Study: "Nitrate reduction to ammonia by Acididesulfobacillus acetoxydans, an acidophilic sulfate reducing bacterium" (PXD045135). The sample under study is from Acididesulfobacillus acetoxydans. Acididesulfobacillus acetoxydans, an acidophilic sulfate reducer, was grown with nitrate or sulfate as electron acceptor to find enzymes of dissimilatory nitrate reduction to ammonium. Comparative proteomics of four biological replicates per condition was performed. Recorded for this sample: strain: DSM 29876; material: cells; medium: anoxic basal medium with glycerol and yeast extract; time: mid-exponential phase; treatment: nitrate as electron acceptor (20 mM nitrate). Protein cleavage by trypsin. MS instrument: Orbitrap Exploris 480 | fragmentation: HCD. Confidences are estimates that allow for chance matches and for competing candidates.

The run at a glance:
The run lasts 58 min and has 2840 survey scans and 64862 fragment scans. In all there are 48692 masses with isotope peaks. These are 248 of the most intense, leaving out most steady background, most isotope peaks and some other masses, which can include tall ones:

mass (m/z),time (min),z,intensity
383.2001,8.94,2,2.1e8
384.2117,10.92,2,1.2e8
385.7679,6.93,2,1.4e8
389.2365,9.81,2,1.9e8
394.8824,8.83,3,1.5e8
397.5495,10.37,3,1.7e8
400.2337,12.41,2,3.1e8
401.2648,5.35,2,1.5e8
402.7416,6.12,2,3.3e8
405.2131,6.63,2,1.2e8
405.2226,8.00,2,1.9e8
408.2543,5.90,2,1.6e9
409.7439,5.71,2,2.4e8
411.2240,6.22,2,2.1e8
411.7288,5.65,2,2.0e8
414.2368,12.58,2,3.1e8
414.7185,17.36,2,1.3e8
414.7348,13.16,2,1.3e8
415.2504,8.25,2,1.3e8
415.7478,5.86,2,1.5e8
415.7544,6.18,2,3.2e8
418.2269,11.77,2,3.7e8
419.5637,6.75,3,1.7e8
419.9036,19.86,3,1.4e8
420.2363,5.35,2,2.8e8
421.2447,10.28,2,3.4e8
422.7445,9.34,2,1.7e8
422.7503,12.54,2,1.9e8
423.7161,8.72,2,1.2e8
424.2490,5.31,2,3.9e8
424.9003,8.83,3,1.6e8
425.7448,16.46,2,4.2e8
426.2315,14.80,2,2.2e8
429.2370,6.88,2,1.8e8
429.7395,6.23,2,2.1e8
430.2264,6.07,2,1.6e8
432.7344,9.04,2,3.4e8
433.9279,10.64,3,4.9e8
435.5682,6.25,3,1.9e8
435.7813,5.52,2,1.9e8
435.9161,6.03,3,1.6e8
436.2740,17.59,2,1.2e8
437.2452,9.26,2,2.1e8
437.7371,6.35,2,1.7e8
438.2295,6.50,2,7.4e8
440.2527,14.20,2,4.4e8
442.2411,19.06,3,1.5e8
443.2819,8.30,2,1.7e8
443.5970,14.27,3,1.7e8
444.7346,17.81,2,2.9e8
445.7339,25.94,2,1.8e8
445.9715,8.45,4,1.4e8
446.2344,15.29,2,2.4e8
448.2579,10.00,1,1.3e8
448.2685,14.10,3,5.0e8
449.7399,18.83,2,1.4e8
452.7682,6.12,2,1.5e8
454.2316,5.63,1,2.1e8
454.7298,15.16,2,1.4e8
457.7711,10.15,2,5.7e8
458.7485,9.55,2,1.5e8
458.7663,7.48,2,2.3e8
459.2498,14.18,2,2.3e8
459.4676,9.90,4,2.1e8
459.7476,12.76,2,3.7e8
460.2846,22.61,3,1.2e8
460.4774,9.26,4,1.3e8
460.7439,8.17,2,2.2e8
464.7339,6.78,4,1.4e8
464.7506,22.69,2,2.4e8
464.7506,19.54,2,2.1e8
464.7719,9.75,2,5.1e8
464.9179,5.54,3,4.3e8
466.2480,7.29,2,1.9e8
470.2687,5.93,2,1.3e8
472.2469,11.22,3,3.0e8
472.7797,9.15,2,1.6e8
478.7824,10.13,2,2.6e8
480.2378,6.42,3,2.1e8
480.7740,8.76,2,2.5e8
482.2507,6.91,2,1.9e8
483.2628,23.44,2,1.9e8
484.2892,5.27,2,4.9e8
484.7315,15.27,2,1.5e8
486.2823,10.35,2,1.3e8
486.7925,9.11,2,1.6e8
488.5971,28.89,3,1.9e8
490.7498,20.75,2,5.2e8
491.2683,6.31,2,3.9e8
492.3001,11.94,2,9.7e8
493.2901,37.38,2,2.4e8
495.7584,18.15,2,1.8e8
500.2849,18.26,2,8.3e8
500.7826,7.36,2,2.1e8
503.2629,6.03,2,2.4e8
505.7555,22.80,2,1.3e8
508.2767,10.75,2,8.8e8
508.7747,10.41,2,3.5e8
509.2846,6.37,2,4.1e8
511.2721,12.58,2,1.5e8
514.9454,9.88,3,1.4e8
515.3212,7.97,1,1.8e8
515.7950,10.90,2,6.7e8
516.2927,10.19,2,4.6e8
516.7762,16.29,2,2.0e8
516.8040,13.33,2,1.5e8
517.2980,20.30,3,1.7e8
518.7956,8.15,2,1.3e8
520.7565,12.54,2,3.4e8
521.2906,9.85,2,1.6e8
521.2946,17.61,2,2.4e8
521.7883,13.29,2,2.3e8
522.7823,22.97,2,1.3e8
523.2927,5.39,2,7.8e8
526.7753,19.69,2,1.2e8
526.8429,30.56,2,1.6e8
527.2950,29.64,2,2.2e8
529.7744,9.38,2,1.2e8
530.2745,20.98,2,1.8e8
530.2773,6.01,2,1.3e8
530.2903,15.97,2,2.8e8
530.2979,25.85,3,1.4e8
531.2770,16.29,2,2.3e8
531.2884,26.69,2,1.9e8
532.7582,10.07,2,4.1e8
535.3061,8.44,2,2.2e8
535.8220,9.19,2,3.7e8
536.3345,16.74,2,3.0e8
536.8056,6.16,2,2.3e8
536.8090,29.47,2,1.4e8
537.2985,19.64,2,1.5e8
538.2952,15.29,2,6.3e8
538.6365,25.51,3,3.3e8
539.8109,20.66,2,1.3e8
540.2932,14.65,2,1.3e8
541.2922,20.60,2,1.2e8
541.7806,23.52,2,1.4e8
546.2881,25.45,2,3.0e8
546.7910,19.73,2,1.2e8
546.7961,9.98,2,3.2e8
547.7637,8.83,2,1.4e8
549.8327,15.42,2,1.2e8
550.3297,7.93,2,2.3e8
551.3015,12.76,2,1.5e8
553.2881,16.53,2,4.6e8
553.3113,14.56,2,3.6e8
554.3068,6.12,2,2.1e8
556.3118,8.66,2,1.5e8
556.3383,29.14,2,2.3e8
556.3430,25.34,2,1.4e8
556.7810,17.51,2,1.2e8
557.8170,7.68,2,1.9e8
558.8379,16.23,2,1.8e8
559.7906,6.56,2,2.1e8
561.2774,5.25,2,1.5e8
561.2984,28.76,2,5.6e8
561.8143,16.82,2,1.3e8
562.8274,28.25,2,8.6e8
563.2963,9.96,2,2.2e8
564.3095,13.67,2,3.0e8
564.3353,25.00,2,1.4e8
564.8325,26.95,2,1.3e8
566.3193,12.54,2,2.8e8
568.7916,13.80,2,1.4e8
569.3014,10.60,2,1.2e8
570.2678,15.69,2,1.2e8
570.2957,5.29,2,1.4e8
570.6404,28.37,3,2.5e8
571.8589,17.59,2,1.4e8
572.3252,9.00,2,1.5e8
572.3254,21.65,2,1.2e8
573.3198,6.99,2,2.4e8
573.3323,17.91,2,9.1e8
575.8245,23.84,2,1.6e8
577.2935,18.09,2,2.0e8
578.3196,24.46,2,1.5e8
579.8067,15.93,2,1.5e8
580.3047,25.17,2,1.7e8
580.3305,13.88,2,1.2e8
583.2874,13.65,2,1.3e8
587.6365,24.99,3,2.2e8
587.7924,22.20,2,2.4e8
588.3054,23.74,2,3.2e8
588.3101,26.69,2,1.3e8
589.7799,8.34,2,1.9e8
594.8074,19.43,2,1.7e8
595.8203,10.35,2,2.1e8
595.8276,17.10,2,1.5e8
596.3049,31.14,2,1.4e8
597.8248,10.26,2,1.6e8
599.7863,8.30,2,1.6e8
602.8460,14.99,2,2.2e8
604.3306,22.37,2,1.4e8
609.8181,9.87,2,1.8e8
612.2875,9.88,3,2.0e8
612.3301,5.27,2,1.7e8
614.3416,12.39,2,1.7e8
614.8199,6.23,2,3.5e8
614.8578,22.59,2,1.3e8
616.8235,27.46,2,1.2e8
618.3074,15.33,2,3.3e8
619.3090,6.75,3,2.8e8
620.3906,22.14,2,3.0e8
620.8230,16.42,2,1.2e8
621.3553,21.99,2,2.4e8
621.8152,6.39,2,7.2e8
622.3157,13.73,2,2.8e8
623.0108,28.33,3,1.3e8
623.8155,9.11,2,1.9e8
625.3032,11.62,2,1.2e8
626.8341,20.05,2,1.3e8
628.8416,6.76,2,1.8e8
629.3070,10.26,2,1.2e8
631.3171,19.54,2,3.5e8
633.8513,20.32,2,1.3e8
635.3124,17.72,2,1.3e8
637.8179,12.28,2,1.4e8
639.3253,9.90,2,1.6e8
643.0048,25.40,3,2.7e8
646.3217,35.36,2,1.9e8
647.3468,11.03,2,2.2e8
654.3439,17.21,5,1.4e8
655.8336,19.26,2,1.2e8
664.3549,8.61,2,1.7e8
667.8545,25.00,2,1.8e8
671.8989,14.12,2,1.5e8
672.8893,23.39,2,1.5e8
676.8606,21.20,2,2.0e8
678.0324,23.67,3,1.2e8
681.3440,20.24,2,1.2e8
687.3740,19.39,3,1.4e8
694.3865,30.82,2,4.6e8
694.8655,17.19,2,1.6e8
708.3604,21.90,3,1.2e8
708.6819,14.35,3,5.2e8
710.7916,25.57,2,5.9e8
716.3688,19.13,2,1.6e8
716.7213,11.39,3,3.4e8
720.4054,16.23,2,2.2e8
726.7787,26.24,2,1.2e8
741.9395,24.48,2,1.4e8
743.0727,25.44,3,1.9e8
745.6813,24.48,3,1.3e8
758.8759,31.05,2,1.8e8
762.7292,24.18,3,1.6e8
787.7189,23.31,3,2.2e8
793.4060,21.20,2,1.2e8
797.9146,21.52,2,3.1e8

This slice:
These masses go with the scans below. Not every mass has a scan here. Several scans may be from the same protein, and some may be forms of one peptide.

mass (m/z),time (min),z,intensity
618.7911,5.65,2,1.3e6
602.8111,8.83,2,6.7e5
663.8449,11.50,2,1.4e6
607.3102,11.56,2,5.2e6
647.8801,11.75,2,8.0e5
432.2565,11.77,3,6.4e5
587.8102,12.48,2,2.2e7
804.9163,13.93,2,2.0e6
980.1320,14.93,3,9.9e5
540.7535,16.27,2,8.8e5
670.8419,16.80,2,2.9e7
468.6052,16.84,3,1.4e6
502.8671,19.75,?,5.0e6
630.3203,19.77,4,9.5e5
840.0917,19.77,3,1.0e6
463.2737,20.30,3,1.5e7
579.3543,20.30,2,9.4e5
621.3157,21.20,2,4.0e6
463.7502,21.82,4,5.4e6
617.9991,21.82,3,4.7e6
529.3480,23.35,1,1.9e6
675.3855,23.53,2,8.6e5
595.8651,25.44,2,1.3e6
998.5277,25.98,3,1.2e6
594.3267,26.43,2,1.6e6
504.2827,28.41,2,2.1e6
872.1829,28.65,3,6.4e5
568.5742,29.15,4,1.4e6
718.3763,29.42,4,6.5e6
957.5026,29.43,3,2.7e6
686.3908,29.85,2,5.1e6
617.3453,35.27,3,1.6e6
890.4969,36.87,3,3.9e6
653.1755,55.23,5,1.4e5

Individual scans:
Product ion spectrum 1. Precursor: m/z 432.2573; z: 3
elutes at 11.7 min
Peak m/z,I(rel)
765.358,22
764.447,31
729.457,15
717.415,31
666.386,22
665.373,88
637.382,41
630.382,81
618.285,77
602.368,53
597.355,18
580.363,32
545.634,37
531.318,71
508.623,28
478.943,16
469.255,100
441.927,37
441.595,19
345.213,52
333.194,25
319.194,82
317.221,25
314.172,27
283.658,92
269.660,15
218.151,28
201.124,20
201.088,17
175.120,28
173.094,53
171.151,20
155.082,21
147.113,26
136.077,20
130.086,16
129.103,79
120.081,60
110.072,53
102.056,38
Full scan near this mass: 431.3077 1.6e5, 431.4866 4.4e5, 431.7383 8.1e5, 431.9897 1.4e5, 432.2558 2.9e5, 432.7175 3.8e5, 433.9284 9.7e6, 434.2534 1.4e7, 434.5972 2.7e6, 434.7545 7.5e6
Labelled peaks: 129.103 [y1-H2O], 130.086 [y1-NH3], 147.113 [y1], 201.124 [y2-NH3], 218.151 [y2], 283.658 [b6^2], 314.172 [internal VVD], 317.221 [y3], 333.194 [b7^2], 469.255 [b5], 531.318 [y5], 597.355 [y12^2], 630.382 [y6], 637.382 [a7], 665.373 [b7], 729.457 [y7], 764.447 [b8]
What it could be: {"TGRPGPVVVDVAK": "confident"}

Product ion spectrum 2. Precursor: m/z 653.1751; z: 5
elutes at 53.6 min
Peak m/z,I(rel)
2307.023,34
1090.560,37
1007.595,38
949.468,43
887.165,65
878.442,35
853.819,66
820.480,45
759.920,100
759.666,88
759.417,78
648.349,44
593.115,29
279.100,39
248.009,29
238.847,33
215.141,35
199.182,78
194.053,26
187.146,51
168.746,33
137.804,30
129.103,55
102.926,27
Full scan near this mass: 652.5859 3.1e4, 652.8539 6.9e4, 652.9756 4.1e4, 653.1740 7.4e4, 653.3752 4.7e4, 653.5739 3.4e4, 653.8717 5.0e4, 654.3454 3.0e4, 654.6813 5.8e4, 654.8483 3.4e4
Labelled peaks: none made
What it could be: not identified

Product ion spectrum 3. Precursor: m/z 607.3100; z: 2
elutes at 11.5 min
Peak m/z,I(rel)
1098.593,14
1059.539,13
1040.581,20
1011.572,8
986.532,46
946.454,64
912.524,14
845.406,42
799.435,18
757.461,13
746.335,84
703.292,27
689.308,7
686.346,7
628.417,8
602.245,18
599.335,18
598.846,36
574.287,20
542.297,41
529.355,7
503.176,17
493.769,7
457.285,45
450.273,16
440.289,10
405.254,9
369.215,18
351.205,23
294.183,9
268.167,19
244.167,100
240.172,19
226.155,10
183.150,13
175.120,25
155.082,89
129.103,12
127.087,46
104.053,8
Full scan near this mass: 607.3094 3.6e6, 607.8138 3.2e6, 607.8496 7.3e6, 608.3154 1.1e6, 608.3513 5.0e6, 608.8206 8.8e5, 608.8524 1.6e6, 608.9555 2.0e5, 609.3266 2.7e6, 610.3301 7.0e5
Labelled peaks: 127.087 [a2], 129.103 [y1-H2O], 155.082 [b2], 226.155 [y2-H2O], 240.172 [a3], 244.167 [y2], 268.167 [b3], 351.205 [b4-H2O], 369.215 [b4], 450.273 [b5-H2O], 574.287 [y6], 689.308 [y7], 746.335 [y8], 845.406 [y9], 946.454 [y10], 1059.539 [y11]
What it could be: {"GPITVGDGSADPK": "confident"}
Probably mixed in: VSDREVILQR (2+, m/z 607.85): 175.120 [y1], 628.417 [y5], 686.346 [b6], 757.461 [y6], 799.435 [b7], 912.524 [b8], 1040.581 [b9]

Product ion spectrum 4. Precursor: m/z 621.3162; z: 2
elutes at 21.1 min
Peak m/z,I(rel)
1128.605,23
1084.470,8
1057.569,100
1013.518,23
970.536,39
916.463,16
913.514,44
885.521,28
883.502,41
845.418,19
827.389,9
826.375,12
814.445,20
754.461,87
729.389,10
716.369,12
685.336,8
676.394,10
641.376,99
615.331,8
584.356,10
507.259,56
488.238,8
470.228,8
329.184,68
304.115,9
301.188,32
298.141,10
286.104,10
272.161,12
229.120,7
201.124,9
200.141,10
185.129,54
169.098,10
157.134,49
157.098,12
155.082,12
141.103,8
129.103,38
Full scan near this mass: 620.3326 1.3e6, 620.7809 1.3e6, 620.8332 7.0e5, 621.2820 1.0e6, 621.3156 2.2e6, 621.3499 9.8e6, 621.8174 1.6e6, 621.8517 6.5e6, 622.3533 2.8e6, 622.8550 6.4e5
Labelled peaks: 129.103 [y1-H2O], 201.124 [a2], 229.120 [b2], 301.188 [y3], 507.259 [y10^2], 615.331 [y6], 716.369 [y7], 845.418 [y8], 916.463 [y9], 1013.518 [y10]
What it could be: {"LDPAETAGWPGK": "confident"}
Probably mixed in: LASSELGRVPGGV (2+, m/z 621.35): 185.129 [b2], 272.161 [b3], 329.184 [y4], 488.238 [b5], 584.356 [y6], 641.376 [y7], 754.461 [y8], 814.445 [b8], 883.502 [y9], 913.514 [b9], 970.536 [y10], 1057.569 [y11], 1128.605 [y12]

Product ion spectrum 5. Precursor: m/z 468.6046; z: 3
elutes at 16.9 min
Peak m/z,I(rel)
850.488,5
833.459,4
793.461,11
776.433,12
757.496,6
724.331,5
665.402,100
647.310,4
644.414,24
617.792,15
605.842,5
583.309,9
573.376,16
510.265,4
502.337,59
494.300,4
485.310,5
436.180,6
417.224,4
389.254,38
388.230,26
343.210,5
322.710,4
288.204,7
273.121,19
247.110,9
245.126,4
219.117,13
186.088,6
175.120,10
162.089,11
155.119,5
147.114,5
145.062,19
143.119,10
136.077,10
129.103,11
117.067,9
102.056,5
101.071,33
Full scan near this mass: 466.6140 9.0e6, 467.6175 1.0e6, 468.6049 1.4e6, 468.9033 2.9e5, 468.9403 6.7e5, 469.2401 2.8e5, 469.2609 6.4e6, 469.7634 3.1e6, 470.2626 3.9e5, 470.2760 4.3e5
Labelled peaks: 101.071 [immonium Q], 102.056 [immonium E], 129.103 [y1-H2O], 147.114 [y1], 219.117 [a2], 247.110 [b2], 322.710 [y6^2], 485.310 [y4-NH3], 494.300 [y9^2], 502.337 [y4], 573.376 [y5], 583.309 [b6-CH4SO], 644.414 [y6], 647.310 [b6], 757.496 [y7]
What it could be: {"M(+15.99)VGITEIAAQKVK": "confident"}
Probably mixed in: SGQYITLR (2+, m/z 469.26): 145.062 [b2], 175.120 [y1], 273.121 [b3], 288.204 [y2], 389.254 [y3], 665.402 [y5], 793.461 [y6], 850.488 [y7]

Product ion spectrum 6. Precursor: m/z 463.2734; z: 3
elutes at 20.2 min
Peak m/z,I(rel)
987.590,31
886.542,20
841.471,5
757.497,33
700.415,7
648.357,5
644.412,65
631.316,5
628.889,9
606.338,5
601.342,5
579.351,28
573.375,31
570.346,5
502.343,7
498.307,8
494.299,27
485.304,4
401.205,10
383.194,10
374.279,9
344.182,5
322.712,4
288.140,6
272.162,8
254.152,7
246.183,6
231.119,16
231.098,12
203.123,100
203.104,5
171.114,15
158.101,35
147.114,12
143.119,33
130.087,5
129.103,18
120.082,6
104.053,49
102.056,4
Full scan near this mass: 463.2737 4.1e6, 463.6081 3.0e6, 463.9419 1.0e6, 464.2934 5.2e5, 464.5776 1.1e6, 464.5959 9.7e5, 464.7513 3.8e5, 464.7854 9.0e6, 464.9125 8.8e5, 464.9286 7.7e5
Relative to scan 5, this peptide measures about 15.99 Da lighter. Shared peaks include scan 5's y1, y4, y5, y6, y6^2, y7 and y9^2. Shifted by that mass: that scan's b2 to 231.119, b6 to 631.316.
Labelled peaks: 102.056 [immonium E], 104.053 [immonium M], 129.103 [y1-H2O], 130.087 [y1-NH3], 143.119 [internal GI-CO], 147.114 [y1], 171.114 [internal GI], 203.104 [internal TE-CO], 203.123 [a2], 231.098 [internal TE], 231.119 [b2], 246.183 [y2], 254.152 [internal GIT-H2O], 272.162 [internal GIT], 288.140 [b3], 322.712 [y6^2], 344.182 [internal ITE], 374.279 [y3], 401.205 [internal GITE], 494.299 [y9^2], 502.343 [y4], 570.346 [y11-H2O^2], 573.375 [y5], 579.351 [y11^2], 628.889 [y12^2], 631.316 [b6], 644.412 [y6], 757.497 [y7], 886.542 [y8], 987.590 [y9]
What it could be: {"MVGITEIAAQKVK": "confident"}

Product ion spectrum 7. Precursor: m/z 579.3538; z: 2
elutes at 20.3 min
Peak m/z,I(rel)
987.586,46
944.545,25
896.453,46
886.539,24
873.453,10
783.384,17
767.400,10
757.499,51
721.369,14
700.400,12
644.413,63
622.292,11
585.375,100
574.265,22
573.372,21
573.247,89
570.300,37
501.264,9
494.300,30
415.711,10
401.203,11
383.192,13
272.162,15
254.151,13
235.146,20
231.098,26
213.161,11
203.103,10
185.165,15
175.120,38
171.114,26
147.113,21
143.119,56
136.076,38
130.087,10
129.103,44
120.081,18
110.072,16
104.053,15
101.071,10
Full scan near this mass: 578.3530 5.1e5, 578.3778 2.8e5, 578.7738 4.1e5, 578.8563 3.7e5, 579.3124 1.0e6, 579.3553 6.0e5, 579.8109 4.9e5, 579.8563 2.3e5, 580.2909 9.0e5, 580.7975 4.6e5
Compared with scan 6, this peptide measures about 230.11 Da lighter. The two peak together, so the shorter may have broken off the longer in the ion source. Shared peaks include scan 6's y1, y5, y6, y7, y8, y9 and y9^2. Shifted by that mass: that scan's b6 to 401.203 (b4 here).
Labelled peaks: 101.071 [immonium Q], 129.103 [y1-H2O], 130.087 [y1-NH3], 143.119 [a2], 147.113 [y1], 171.114 [b2], 254.151 [b3-H2O], 272.162 [b3], 383.192 [b4-H2O], 401.203 [b4], 494.300 [y9^2], 573.372 [y5], 644.413 [y6], 757.499 [y7], 767.400 [b8-NH3], 886.539 [y8], 987.586 [y9]
What it could be: {"GITEIAAQKVK": "confident"}

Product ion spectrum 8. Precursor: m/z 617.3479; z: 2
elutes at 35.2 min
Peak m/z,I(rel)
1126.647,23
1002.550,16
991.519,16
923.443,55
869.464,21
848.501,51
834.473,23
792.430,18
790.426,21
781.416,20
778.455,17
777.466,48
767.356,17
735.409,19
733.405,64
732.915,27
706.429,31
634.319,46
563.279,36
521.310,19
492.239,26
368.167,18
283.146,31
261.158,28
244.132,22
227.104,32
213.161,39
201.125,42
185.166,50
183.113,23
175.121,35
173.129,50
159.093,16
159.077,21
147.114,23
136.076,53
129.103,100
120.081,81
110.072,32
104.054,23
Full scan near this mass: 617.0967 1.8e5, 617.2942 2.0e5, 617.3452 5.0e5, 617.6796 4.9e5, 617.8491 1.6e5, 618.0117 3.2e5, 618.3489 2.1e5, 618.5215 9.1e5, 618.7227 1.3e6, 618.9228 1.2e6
Labelled peaks: none made
What it could be: no reliable match

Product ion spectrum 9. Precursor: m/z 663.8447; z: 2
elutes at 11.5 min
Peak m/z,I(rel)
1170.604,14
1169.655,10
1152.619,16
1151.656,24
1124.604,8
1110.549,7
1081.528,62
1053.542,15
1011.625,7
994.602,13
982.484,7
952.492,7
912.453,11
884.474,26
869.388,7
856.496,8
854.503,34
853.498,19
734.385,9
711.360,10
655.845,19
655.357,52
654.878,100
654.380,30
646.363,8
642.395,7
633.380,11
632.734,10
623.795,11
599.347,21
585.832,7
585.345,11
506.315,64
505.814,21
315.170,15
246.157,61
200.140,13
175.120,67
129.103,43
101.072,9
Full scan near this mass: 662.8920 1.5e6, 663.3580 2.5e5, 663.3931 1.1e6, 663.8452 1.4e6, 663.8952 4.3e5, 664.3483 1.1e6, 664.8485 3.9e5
Labelled peaks: none made
What it could be: none found

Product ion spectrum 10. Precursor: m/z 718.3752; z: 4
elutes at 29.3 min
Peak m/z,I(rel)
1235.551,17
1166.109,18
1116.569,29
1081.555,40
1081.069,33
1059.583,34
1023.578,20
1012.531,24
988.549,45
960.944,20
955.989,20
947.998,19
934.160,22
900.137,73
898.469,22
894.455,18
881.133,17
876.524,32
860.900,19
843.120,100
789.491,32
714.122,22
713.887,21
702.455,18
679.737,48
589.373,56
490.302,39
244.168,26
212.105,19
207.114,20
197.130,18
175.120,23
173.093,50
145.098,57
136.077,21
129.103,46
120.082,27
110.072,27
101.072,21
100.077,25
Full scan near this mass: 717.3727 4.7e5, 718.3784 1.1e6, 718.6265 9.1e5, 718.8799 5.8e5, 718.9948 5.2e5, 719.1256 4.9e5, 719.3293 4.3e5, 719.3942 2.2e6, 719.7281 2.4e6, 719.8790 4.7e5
Labelled peaks: 101.072 [immonium Q], 110.072 [immonium H], 120.082 [immonium F], 145.098 [a2], 173.093 [b2], 175.120 [y1], 197.130 [internal PV], 212.105 [b3-H2O], 490.302 [y4], 589.373 [y5], 702.455 [y6], 714.122 [prec-NH3^4], 789.491 [y7], 843.120 [y23^3], 876.524 [y8], 881.133 [y24^3], 898.469 [y16^2], 900.137 [y25^3], 947.998 [y17^2], 1012.531 [y18^2], 1023.578 [y9], 1081.069 [y19^2], 1116.569 [y20^2], 1166.109 [y21^2]
What it could be: {"ATGNPVVAHEVTNKGEQDFSSLVTTLR": "confident"}

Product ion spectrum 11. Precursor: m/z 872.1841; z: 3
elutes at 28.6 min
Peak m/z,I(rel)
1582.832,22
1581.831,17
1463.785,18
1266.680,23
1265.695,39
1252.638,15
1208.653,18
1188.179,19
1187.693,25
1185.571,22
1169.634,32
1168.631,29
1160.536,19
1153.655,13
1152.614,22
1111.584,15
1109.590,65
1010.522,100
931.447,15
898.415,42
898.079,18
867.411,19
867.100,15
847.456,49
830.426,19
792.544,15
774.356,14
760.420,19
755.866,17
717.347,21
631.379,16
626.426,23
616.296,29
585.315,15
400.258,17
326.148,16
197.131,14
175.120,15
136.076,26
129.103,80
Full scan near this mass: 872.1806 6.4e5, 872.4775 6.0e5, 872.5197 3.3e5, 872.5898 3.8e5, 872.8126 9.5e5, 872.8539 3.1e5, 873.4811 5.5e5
Labelled peaks: 129.103 [y1-H2O], 616.296 [y5], 717.347 [y6], 792.544 [b8], 830.426 [y7], 1168.631 [y11], 1169.634 [y11 M+1], 1252.638 [y12-NH3], 1581.831 [y16], 1582.832 [y16 M+1]
What it could be: {"KIPVLAIGKIPAGSTPAGLITPDQEK": "tentative"}
Probably mixed in: TKAVLINSPNNPTGVVYSEETILR (3+, m/z 872.48): 175.120 [y1], 400.258 [b4], 626.426 [b6], 631.379 [y5], 847.456 [y7], 1010.522 [y8], 1109.590 [y9], 1463.785 [y13]

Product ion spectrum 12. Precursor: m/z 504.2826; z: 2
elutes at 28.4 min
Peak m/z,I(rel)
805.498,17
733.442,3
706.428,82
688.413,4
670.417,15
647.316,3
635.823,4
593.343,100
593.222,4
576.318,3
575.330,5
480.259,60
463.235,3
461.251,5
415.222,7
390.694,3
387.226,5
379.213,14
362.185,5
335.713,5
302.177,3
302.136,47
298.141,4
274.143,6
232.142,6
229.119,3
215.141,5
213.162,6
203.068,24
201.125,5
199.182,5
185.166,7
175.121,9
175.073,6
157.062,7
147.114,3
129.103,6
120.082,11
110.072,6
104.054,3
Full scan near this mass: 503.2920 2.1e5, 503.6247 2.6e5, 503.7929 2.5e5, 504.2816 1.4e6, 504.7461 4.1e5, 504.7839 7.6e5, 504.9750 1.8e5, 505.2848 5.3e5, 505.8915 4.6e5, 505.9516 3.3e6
Labelled peaks: 120.082 [immonium F], 175.073 [a2], 175.121 [y1], 185.166 [internal VL-CO], 203.068 [b2], 213.162 [internal VL], 215.141 [internal LT], 232.142 [y2], 274.143 [a3], 302.136 [b3], 362.185 [y3-NH3], 379.213 [y3], 387.226 [a4], 415.222 [b4], 463.235 [y4-NH3], 480.259 [y4], 575.330 [y5-H2O], 576.318 [y5-NH3], 593.343 [y5], 688.413 [y6-H2O], 706.428 [y6], 805.498 [y7]
What it could be: {"SDVLLTFGR": "confident"}

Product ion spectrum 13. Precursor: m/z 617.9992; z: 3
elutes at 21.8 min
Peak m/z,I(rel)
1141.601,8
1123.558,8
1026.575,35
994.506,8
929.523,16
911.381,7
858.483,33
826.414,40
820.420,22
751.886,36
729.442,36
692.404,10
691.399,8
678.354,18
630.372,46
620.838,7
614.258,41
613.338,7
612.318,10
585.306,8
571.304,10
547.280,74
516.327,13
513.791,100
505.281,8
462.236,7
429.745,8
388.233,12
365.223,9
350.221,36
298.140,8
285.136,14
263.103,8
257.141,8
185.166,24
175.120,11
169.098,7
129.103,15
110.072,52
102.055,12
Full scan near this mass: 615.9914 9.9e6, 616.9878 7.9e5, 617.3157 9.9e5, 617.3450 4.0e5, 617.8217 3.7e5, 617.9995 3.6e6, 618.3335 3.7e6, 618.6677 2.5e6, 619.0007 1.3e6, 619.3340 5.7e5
Labelled peaks: 102.055 [immonium E], 110.072 [immonium H], 169.098 [internal PA], 175.120 [y1], 185.166 [a2], 257.141 [internal HF-CO], 263.103 [internal FD], 285.136 [internal HF], 298.140 [internal PAE], 350.221 [b3], 365.223 [y6^2], 388.233 [y3], 429.745 [y7^2], 462.236 [b8^2], 505.281 [y9-NH3^2], 513.791 [y9^2], 516.327 [y4], 547.280 [y14^3], 571.304 [y10^2], 612.318 [b5], 613.338 [y5-NH3], 620.838 [y11^2], 630.372 [y5], 678.354 [y12^2], 729.442 [y6], 751.886 [y13^2], 820.420 [y14^2], 826.414 [b7], 858.483 [y7], 929.523 [y8], 994.506 [b9], 1026.575 [y9], 1123.558 [b10], 1141.601 [y10]
What it could be: {"VIHFDVDPAEVNKNVR": "confident"}

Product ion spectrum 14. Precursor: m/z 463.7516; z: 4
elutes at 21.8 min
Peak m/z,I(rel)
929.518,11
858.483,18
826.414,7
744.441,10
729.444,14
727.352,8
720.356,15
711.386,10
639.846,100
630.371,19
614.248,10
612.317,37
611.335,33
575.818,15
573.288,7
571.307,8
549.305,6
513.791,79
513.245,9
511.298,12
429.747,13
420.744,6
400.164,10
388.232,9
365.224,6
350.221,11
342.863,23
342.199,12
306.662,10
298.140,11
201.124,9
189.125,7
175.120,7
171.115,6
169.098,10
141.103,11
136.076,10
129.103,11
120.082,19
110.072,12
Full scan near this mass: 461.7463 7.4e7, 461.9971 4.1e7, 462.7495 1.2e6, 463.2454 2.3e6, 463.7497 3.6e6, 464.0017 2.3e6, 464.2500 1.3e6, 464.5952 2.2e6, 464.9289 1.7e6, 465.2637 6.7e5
The same neutral mass as scan 13, at another charge and at about the same time. Recurring here: scan 13's y5, y6, y6^2, y7, y7^2, y8, y9^2 and y10^2.
Labelled peaks: 110.072 [immonium H], 120.082 [immonium F], 141.103 [internal PA-CO], 169.098 [internal PA], 175.120 [y1], 298.140 [internal PAE], 306.662 [b5^2], 342.863 [y9^3], 350.221 [b3], 365.224 [y6^2], 388.232 [y3], 400.164 [internal HFD], 420.744 [y7-H2O^2], 429.747 [y7^2], 513.245 [internal IHFD], 513.791 [y9^2], 571.307 [y10^2], 612.317 [b5], 630.371 [y5], 711.386 [b6], 729.444 [y6], 826.414 [b7], 858.483 [y7], 929.518 [y8]
What it could be: {"VIHFDVDPAEVNKNVR": "confident"}

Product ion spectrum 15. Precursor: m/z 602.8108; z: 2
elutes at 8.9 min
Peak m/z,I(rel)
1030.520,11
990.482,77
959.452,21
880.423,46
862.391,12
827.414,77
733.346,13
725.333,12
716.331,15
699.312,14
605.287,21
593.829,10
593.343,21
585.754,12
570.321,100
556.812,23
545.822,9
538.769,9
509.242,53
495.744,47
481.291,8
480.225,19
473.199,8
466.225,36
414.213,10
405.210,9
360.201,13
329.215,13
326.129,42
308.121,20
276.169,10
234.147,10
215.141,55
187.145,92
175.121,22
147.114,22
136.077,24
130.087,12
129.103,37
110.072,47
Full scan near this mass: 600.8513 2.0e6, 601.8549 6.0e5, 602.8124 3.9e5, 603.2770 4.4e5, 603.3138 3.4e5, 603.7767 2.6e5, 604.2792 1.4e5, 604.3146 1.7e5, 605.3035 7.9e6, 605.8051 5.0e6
Labelled peaks: none made
What it could be: no confident match
Some peaks fit a peptide that may have been co-isolated: GMHFQAEGNSK (2+, m/z 603.27): 147.114 [y1], 234.147 [y2], 326.129 [b3], 405.210 [y4], 473.199 [b4], 605.287 [y6], 733.346 [y7]

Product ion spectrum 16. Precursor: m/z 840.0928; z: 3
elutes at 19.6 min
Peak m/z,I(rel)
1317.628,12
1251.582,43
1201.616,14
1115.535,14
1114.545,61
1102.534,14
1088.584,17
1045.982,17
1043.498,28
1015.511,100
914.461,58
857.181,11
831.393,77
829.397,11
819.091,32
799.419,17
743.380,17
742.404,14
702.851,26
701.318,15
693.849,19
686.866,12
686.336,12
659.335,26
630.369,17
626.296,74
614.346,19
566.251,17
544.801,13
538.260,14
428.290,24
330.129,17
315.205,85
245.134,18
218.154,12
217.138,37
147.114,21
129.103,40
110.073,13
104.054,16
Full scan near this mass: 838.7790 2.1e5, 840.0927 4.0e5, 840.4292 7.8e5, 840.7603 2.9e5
Labelled peaks: 104.054 [immonium M], 129.103 [y1-H2O], 147.114 [y1], 217.138 [a2], 218.154 [y2], 245.134 [b2], 315.205 [y3], 428.290 [y4], 544.801 [b9^2], 614.346 [y6], 630.369 [b5], 659.335 [b11^2], 693.849 [b12-H2O^2], 702.851 [b12^2], 742.404 [y7], 743.380 [b13-H2O^2], 914.461 [y9], 1015.511 [y10], 1045.982 [b19^2], 1088.584 [b9], 1102.534 [b20^2], 1201.616 [y12]
What it could be: {"MLKKEPFDVNDSVTGDQGEIPAK": "confident"}

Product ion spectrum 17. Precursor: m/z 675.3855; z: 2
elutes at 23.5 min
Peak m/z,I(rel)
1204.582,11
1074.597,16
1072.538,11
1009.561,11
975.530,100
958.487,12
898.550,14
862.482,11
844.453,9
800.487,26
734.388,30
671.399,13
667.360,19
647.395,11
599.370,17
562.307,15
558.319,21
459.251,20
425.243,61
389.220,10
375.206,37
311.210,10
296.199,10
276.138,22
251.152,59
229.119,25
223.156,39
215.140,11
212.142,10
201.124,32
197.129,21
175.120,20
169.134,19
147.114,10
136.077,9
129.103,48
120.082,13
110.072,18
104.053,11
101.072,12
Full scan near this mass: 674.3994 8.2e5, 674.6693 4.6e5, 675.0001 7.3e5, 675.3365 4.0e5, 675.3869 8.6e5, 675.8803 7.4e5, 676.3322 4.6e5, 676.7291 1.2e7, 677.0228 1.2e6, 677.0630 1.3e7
Labelled peaks: 101.072 [immonium Q], 120.082 [immonium F], 136.077 [immonium Y], 175.120 [y1], 389.220 [b3], 734.388 [y6], 844.453 [y7-H2O], 862.482 [y7]
What it could be: {"LFQVKPLEGYR": "fairly confident"}

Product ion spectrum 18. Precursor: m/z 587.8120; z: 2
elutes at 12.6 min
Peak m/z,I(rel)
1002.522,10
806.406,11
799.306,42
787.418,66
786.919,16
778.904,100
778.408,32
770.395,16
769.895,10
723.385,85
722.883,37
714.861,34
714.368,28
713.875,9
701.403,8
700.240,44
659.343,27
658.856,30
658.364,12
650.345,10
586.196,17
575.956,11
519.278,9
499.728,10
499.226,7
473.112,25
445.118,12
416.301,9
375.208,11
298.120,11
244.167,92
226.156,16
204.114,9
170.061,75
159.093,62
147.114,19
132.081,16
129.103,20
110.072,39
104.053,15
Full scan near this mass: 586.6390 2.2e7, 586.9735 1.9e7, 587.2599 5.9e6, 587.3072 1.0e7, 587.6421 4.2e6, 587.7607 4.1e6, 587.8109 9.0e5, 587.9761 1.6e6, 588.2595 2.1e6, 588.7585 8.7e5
Labelled peaks: 1002.522 [y9]
What it could be: {"TAGEVQTLAER": "tentative"}

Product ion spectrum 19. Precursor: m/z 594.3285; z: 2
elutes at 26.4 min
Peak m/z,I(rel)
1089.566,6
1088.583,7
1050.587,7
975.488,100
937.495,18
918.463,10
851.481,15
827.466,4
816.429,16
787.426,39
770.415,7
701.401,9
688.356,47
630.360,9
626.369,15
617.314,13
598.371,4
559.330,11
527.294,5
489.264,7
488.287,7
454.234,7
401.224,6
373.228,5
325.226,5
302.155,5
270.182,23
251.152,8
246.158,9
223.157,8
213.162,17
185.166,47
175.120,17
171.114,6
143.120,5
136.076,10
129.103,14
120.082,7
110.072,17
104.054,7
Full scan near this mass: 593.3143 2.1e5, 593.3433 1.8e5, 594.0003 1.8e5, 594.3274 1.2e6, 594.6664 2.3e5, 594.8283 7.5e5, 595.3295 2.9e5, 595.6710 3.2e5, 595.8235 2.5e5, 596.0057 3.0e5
Labelled peaks: 104.054 [immonium M], 143.120 [internal LG-CO], 171.114 [internal LG], 175.120 [y1], 185.166 [a2], 213.162 [b2], 270.182 [b3], 302.155 [internal LGM], 373.228 [a4], 401.224 [b4], 489.264 [y3], 617.314 [y4], 688.356 [y5], 787.426 [y6], 918.463 [y7], 975.488 [y8], 1088.583 [y9]
What it could be: {"VLGMVAQWQR": "confident"}

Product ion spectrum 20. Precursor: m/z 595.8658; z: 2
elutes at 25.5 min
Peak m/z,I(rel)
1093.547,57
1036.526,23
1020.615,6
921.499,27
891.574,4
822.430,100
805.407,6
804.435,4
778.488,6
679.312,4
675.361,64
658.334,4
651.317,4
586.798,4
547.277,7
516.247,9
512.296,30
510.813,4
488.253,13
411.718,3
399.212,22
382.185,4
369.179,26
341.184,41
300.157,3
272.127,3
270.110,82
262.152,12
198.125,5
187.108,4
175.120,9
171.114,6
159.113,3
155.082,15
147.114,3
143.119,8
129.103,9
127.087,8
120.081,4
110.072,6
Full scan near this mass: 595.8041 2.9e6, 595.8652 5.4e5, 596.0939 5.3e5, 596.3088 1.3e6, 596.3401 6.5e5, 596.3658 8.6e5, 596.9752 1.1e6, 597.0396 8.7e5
Labelled peaks: 120.081 [immonium F], 129.103 [y1-H2O], 143.119 [a2], 147.114 [y1], 171.114 [b2], 300.157 [b3], 510.813 [y9^2], 778.488 [y7], 891.574 [y8], 1020.615 [y9]
What it could be: {"AVELFKSLGVK": "fairly confident"}

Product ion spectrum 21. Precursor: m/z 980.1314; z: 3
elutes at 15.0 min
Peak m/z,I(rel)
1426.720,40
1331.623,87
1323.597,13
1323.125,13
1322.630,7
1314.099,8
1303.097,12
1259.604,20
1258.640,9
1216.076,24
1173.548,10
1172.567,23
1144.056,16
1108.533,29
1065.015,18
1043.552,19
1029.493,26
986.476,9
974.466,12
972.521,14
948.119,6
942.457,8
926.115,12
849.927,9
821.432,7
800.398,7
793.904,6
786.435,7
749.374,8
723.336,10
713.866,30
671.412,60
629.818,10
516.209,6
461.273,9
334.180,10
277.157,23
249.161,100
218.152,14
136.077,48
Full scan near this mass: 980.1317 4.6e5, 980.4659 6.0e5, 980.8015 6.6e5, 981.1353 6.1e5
Labelled peaks: 136.077 [immonium Y], 218.152 [y2], 249.161 [a2], 277.157 [b2], 334.180 [b3], 461.273 [y4], 629.818 [y12^2], 671.412 [y6], 713.866 [y14^2], 723.336 [b8], 749.374 [y15^2], 786.435 [y7], 849.927 [y18^2], 942.457 [y20^2], 972.521 [y9], 974.466 [prec-NH3^3], 1029.493 [y22^2], 1043.552 [y10], 1065.015 [y23^2], 1108.533 [y24^2], 1144.056 [y25^2], 1172.567 [y26^2], 1216.076 [y27^2], 1258.640 [y12], 1259.604 [y28^2], 1303.097 [y29^2], 1322.630 [y30-H2O^2], 1323.125 [y30-NH3^2], 1331.623 [y30^2], 1426.720 [y14]
What it could be: {"YIGSSSGASASSGQGGSAPASQAGEDPLKDAK": "confident"}

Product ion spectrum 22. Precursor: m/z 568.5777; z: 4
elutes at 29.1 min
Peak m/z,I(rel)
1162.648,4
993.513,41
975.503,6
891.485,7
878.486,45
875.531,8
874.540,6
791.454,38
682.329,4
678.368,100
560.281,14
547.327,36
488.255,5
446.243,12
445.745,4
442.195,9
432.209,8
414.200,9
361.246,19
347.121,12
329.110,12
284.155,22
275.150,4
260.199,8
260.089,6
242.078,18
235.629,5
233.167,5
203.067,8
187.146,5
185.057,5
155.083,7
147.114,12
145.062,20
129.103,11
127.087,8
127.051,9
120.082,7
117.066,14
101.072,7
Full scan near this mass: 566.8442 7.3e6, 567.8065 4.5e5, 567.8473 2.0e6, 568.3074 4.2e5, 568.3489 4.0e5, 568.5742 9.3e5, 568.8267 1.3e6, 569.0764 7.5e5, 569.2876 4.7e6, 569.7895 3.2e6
Labelled peaks: 101.072 [immonium Q], 120.082 [immonium F], 127.087 [a2], 155.083 [b2], 235.629 [y4^2], 275.150 [y5-H2O^2], 284.155 [y5^2], 445.745 [y8-H2O^2], 446.243 [y8-NH3^2], 682.329 [y6], 891.485 [y8-NH3]
What it could be: {"GPQTLAFGPLKPVGLIDPHTGR": "tentative"}
Probably mixed in: GSDSIMWTLK (2+, m/z 569.29): 145.062 [b2], 147.114 [y1], 260.089 [b3], 260.199 [y2], 347.121 [b4], 361.246 [y3], 547.327 [y4], 678.368 [y5], 878.486 [y7], 993.513 [y8]

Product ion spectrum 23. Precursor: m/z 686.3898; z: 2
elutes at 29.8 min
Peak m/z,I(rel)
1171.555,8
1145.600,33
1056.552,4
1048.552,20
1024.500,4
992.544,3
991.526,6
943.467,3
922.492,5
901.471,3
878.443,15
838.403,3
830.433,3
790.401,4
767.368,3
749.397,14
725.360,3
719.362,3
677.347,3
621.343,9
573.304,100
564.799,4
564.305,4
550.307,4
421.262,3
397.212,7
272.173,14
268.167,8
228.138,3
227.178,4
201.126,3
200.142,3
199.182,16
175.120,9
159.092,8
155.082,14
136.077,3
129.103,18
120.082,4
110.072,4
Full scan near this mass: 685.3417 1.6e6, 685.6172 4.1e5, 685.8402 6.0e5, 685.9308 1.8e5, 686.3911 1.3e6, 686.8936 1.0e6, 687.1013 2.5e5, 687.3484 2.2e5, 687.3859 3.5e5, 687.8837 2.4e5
Labelled peaks: 120.082 [immonium F], 155.082 [internal PG], 175.120 [y1], 199.182 [a2], 227.178 [b2], 268.167 [internal IPG], 397.212 [internal PGLE], 421.262 [y3], 550.307 [y4], 564.305 [y10-H2O^2], 564.799 [y10-NH3^2], 573.304 [y10^2], 621.343 [y5], 749.397 [y6], 878.443 [y7], 991.526 [y8], 1048.552 [y9], 1145.600 [y10]
What it could be: {"LIPGLEQAEFVR": "confident"}

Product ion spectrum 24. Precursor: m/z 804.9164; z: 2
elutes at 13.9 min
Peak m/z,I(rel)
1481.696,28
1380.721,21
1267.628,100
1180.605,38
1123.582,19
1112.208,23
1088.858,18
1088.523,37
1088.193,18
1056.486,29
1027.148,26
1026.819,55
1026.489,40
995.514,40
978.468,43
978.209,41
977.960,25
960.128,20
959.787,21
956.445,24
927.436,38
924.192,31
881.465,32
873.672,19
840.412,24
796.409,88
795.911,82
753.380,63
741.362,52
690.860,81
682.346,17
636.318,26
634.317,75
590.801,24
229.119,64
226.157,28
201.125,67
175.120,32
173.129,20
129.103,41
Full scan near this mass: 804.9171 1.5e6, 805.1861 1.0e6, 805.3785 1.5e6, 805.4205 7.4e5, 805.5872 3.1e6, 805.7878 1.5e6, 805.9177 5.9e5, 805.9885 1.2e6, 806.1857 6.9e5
Labelled peaks: 175.120 [y1], 201.125 [a2], 229.119 [b2], 590.801 [y10^2], 634.317 [y11^2], 682.346 [y12-NH3^2], 690.860 [y12^2], 753.380 [y6], 795.911 [prec-H2O^2], 796.409 [prec-NH3^2], 881.465 [y7], 995.514 [y8], 1123.582 [y9], 1180.605 [y10], 1267.628 [y11], 1380.721 [y12]
What it could be: {"EVISGQNKGNMYLR": "confident"}

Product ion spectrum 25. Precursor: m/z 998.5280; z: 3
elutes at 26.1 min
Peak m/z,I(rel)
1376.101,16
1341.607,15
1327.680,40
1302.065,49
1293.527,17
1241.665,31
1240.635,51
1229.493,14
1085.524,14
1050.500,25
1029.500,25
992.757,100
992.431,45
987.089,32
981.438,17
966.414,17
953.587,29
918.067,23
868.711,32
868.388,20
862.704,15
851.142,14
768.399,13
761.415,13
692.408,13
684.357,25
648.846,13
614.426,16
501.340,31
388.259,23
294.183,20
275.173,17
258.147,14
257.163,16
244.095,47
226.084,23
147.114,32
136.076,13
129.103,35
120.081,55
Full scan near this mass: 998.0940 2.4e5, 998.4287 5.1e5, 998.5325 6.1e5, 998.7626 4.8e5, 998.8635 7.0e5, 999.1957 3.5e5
Labelled peaks: 129.103 [y1-H2O], 147.114 [y1], 244.095 [b3-H2O], 257.163 [y2-H2O], 258.147 [y2-NH3], 275.173 [y2], 388.259 [y3], 501.340 [y4], 614.426 [y5], 684.357 [b14^2], 768.399 [b16-H2O^2], 953.587 [y8], 1029.500 [b10], 1240.635 [y11], 1327.680 [y12]
What it could be: {"SSSQSAQKPQPVAAVSLSGDDPNQILLQK": "fairly confident"}

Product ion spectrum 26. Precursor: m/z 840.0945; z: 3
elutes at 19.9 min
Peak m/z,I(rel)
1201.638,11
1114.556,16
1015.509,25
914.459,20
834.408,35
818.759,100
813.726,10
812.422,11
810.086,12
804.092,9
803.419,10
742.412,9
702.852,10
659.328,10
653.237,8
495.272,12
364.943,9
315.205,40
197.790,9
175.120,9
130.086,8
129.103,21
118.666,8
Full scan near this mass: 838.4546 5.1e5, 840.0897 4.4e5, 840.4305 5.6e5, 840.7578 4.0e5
Same precursor as scan 16 and at about the same time. The peaks in common include that scan's b11^2, b12^2, y3, y7, y9 and y10.
Labelled peaks: 129.103 [y1-H2O], 130.086 [y1-NH3], 315.205 [y3], 659.328 [b11^2], 702.852 [b12^2], 742.412 [y7], 834.408 [prec-NH3^3], 914.459 [y9], 1015.509 [y10], 1114.556 [y11]
What it could be: {"MLKKEPFDVNDSVTGDQGEIPAK": "fairly confident"}

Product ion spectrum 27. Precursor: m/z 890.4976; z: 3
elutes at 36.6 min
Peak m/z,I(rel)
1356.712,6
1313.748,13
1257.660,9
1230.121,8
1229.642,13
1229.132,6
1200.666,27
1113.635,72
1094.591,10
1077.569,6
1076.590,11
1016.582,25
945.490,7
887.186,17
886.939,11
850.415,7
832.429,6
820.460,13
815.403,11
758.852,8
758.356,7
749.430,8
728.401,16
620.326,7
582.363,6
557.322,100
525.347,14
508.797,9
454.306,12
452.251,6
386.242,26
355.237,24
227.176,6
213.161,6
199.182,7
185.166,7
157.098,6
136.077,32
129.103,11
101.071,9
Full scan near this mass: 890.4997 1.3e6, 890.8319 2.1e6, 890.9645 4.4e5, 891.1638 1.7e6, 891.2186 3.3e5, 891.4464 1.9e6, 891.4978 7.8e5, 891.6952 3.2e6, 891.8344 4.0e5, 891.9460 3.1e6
Labelled peaks: 101.071 [immonium Q], 129.103 [y1-H2O], 136.077 [immonium Y], 185.166 [internal VL-CO], 199.182 [a2], 213.161 [internal VL], 227.176 [b2], 355.237 [b3], 386.242 [y4], 452.251 [internal PPVAS], 454.306 [b4], 508.797 [y10^2], 525.347 [b5], 557.322 [y11^2], 582.363 [b6], 749.430 [y7], 820.460 [y8], 1016.582 [y10], 1076.590 [b12-H2O], 1077.569 [b12-NH3], 1094.591 [b12], 1113.635 [y11], 1200.666 [y12], 1257.660 [b13], 1313.748 [y13], 1356.712 [b14]
What it could be: {"LIQVAGPAGEGTYVLSPPVASYLPAAK": "confident"}

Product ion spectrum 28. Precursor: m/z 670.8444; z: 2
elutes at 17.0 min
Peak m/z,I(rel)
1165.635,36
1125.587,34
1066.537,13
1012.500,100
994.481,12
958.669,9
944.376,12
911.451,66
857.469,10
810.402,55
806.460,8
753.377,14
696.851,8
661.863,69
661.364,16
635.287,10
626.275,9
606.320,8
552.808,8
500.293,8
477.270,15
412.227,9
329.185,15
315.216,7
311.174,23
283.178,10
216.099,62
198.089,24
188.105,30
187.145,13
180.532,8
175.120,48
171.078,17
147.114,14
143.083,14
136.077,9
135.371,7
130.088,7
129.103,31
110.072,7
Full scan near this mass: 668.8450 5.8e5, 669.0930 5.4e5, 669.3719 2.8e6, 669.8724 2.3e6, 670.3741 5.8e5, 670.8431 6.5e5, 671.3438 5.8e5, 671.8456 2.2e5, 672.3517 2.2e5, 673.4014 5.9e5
Labelled peaks: 129.103 [y1-H2O], 130.088 [y1-NH3], 147.114 [y1], 188.105 [a2], 198.089 [b2-H2O], 216.099 [b2], 311.174 [b3-H2O], 329.185 [b3], 412.227 [b4-H2O], 477.270 [y4], 606.320 [y5], 753.377 [y6], 810.402 [y7], 911.451 [y8], 994.481 [y9-H2O], 1012.500 [y9], 1125.587 [y10]
What it could be: {"NTLTTGFEQTTK": "confident"}

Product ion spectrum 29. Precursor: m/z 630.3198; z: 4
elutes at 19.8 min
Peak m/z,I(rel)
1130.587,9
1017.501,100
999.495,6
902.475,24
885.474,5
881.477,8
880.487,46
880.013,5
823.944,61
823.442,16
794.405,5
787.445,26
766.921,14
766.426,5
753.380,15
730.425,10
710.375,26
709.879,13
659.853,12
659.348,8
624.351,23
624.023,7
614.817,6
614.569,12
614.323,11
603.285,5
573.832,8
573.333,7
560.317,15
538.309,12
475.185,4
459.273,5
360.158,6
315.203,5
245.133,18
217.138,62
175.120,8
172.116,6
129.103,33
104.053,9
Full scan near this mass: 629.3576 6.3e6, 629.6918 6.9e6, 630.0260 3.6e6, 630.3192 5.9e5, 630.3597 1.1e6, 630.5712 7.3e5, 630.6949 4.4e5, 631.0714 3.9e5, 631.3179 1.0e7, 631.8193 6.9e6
Labelled peaks: 104.053 [immonium M], 129.103 [y1-H2O], 217.138 [a2], 245.133 [b2], 315.203 [y3], 794.405 [b14-NH3^2]
What it could be: {"MLKKEPFDVNDSVTGDQGEIPAK": "tentative"}
Probably mixed in: MIDDGVATNLGR (2+, m/z 631.32): 175.120 [y1], 360.158 [b3], 475.185 [b4], 560.317 [y5], 730.425 [y7], 787.445 [y8], 902.475 [y9], 1017.501 [y10], 1130.587 [y11]

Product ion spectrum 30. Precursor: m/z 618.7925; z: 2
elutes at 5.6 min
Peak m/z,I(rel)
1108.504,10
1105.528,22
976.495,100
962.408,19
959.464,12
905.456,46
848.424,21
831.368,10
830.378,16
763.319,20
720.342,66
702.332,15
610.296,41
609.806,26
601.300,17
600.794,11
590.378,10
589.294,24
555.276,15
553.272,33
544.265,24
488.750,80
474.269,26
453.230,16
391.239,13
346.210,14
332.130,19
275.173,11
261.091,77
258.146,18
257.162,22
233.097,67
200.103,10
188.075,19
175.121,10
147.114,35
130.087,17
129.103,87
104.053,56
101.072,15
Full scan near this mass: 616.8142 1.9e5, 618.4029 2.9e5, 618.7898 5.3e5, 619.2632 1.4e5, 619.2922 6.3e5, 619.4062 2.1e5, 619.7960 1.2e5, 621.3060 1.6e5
Labelled peaks: 101.072 [immonium Q], 104.053 [immonium M], 129.103 [y1-H2O], 130.087 [y1-NH3], 147.114 [y1], 200.103 [internal QA], 233.097 [a2], 257.162 [y2-H2O], 258.146 [y2-NH3], 261.091 [b2], 275.173 [y2], 332.130 [b3], 346.210 [y3], 453.230 [y8^2], 474.269 [y4], 488.750 [y9^2], 544.265 [y10-H2O^2], 553.272 [y10^2], 589.294 [y5], 702.332 [y6-H2O], 720.342 [y6], 763.319 [b7], 848.424 [y7], 905.456 [y8], 959.464 [y9-NH3], 962.408 [b9], 976.495 [y9], 1105.528 [y10]
What it could be: {"MEAGKMDQAQK": "confident"}

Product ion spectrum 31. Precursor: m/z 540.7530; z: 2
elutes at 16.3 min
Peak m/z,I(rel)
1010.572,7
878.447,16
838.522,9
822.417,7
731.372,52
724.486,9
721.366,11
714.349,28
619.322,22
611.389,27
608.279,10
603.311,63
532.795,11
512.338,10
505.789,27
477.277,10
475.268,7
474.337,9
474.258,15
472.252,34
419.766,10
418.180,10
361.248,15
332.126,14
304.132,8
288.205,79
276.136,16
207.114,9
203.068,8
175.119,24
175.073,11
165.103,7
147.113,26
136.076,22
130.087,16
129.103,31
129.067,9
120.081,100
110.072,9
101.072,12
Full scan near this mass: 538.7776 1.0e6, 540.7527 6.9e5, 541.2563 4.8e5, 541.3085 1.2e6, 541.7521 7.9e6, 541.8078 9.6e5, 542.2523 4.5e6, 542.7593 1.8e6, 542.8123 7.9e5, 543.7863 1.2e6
Labelled peaks: 101.072 [immonium Q], 120.081 [immonium F], 175.073 [a2], 175.119 [y1], 203.068 [b2], 276.136 [internal FQ], 288.205 [y2], 332.126 [b3-H2O], 603.311 [y5], 714.349 [y6-NH3], 731.372 [y6], 878.447 [y7]
What it could be: {"DSFQEADIR": "confident"}
Probably mixed in: AGDNLHLTLK (2+, m/z 541.31): 129.067 [b2], 147.113 [y1], 361.248 [y3], 608.279 [b6], 611.389 [y5], 721.366 [b7], 822.417 [b8], 838.522 [y7], 1010.572 [y9]

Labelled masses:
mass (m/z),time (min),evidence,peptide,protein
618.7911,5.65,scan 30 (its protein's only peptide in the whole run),MEAGKMDQAQK,Interconverting Keto-and Enol-Groups (A0A8S0W887) (rests on one peptide)
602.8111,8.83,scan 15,unlabelled,-
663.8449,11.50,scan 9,unlabelled,-
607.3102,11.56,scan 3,GPITVGDGSADPK,Leu/Ile/Val-binding protein family signature (A0A8S0XWE0)
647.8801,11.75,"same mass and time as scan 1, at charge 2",TGRPGPVVVDVAK,Acetolactate synthase (A0A8S0VX83)
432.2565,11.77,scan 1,TGRPGPVVVDVAK,Acetolactate synthase (A0A8S0VX83)
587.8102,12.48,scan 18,TAGEVQTLAER (uncertain),"Acetolactate synthase (A0A8S0VX83), if the peptide is right"
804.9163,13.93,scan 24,EVISGQNKGNMYLR,FeS cluster biogenesis (A0A8S0WN96)
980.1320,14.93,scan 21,YIGSSSGASASSGQGGSAPASQAGEDPLKDAK,"ABC-type sugar transport system, periplasmic component (A0A8S0W1Q1)"
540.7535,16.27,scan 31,DSFQEADIR,Acetolactate synthase (A0A8S0VX83)
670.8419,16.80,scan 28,NTLTTGFEQTTK,Transcriptional regulator Spx (A0A8S0W3U7)
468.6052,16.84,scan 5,M(+15.99)VGITEIAAQKVK,FeS cluster biogenesis (A0A8S0WN96)
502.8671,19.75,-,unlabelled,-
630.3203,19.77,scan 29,MLKKEPFDVNDSVTGDQGEIPAK (uncertain),"ABC-type sugar transport system, periplasmic component (A0A8S0W1Q1), if the peptide is right"
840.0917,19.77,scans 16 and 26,MLKKEPFDVNDSVTGDQGEIPAK,"ABC-type sugar transport system, periplasmic component (A0A8S0W1Q1)"
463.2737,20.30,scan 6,MVGITEIAAQKVK,FeS cluster biogenesis (A0A8S0WN96)
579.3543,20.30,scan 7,GITEIAAQKVK,FeS cluster biogenesis (A0A8S0WN96)
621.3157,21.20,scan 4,LDPAETAGWPGK,Acetolactate synthase (A0A8S0VX83)
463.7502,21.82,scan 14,VIHFDVDPAEVNKNVR,Acetolactate synthase (A0A8S0VX83)
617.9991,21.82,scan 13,VIHFDVDPAEVNKNVR,Acetolactate synthase (A0A8S0VX83)
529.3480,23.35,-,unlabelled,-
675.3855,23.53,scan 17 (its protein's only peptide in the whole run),LFQVKPLEGYR,DUF2442 domain-containing protein (A0A8S0WFK8) (rests on one peptide)
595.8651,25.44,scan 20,AVELFKSLGVK,Leu/Ile/Val-binding protein family signature (A0A8S0XWE0)
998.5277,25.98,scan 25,SSSQSAQKPQPVAAVSLSGDDPNQILLQK,"ABC-type sugar transport system, periplasmic component (A0A8S0W1Q1)"
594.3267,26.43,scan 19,VLGMVAQWQR,Acetolactate synthase (A0A8S0VX83)
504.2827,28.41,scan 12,SDVLLTFGR,Transcriptional regulator Spx (A0A8S0W3U7)
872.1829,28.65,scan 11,KIPVLAIGKIPAGSTPAGLITPDQEK (uncertain),"ABC-type sugar transport system, periplasmic component (A0A8S0W1Q1), if the peptide is right"
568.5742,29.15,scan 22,GPQTLAFGPLKPVGLIDPHTGR (uncertain),"trmFO, if the peptide is right"
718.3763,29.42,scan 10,ATGNPVVAHEVTNKGEQDFSSLVTTLR,Leu/Ile/Val-binding protein family signature (A0A8S0XWE0)
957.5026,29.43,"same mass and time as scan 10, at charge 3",ATGNPVVAHEVTNKGEQDFSSLVTTLR,Leu/Ile/Val-binding protein family signature (A0A8S0XWE0)
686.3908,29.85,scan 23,LIPGLEQAEFVR,trmFO
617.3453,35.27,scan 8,unlabelled,-
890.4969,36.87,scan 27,LIQVAGPAGEGTYVLSPPVASYLPAAK,Leu/Ile/Val-binding protein family signature (A0A8S0XWE0)
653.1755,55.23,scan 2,unlabelled,-

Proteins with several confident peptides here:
- Scans 1, 4, 13, 14, 19 and 31: 5 peptides of Acetolactate synthase (DEACI_2360, A0A8S0VX83). These scans cover residues 109-117, 149-161, 296-311, 331-342 and 473-482 of its 564 residues. Scan 18 may belong here too.
- Scans 3, 10, 20 and 27: 4 peptides of Leu/Ile/Val-binding protein family signature (DEACI_1620, A0A8S0XWE0). These scans cover residues 169-179, 204-230 and 260-299 of its 386 residues.
- Scans 5, 6, 7 and 24: 3 peptides of FeS cluster biogenesis (DEACI_1807, A0A8S0WN96). These scans cover residues 1-27 of its 34 residues.
- Scans 12 and 28: 2 peptides of Transcriptional regulator Spx (DEACI_2614, A0A8S0W3U7). These scans cover residues 220-231 and 310-318 of its 355 residues.
- Scans 16, 21, 25 and 26: 3 peptides of ABC-type sugar transport system, periplasmic component (DEACI_0325, A0A8S0W1Q1). These scans cover residues 34-62, 77-108 and 298-320 of its 489 residues. Scans 11 and 29 may belong here too.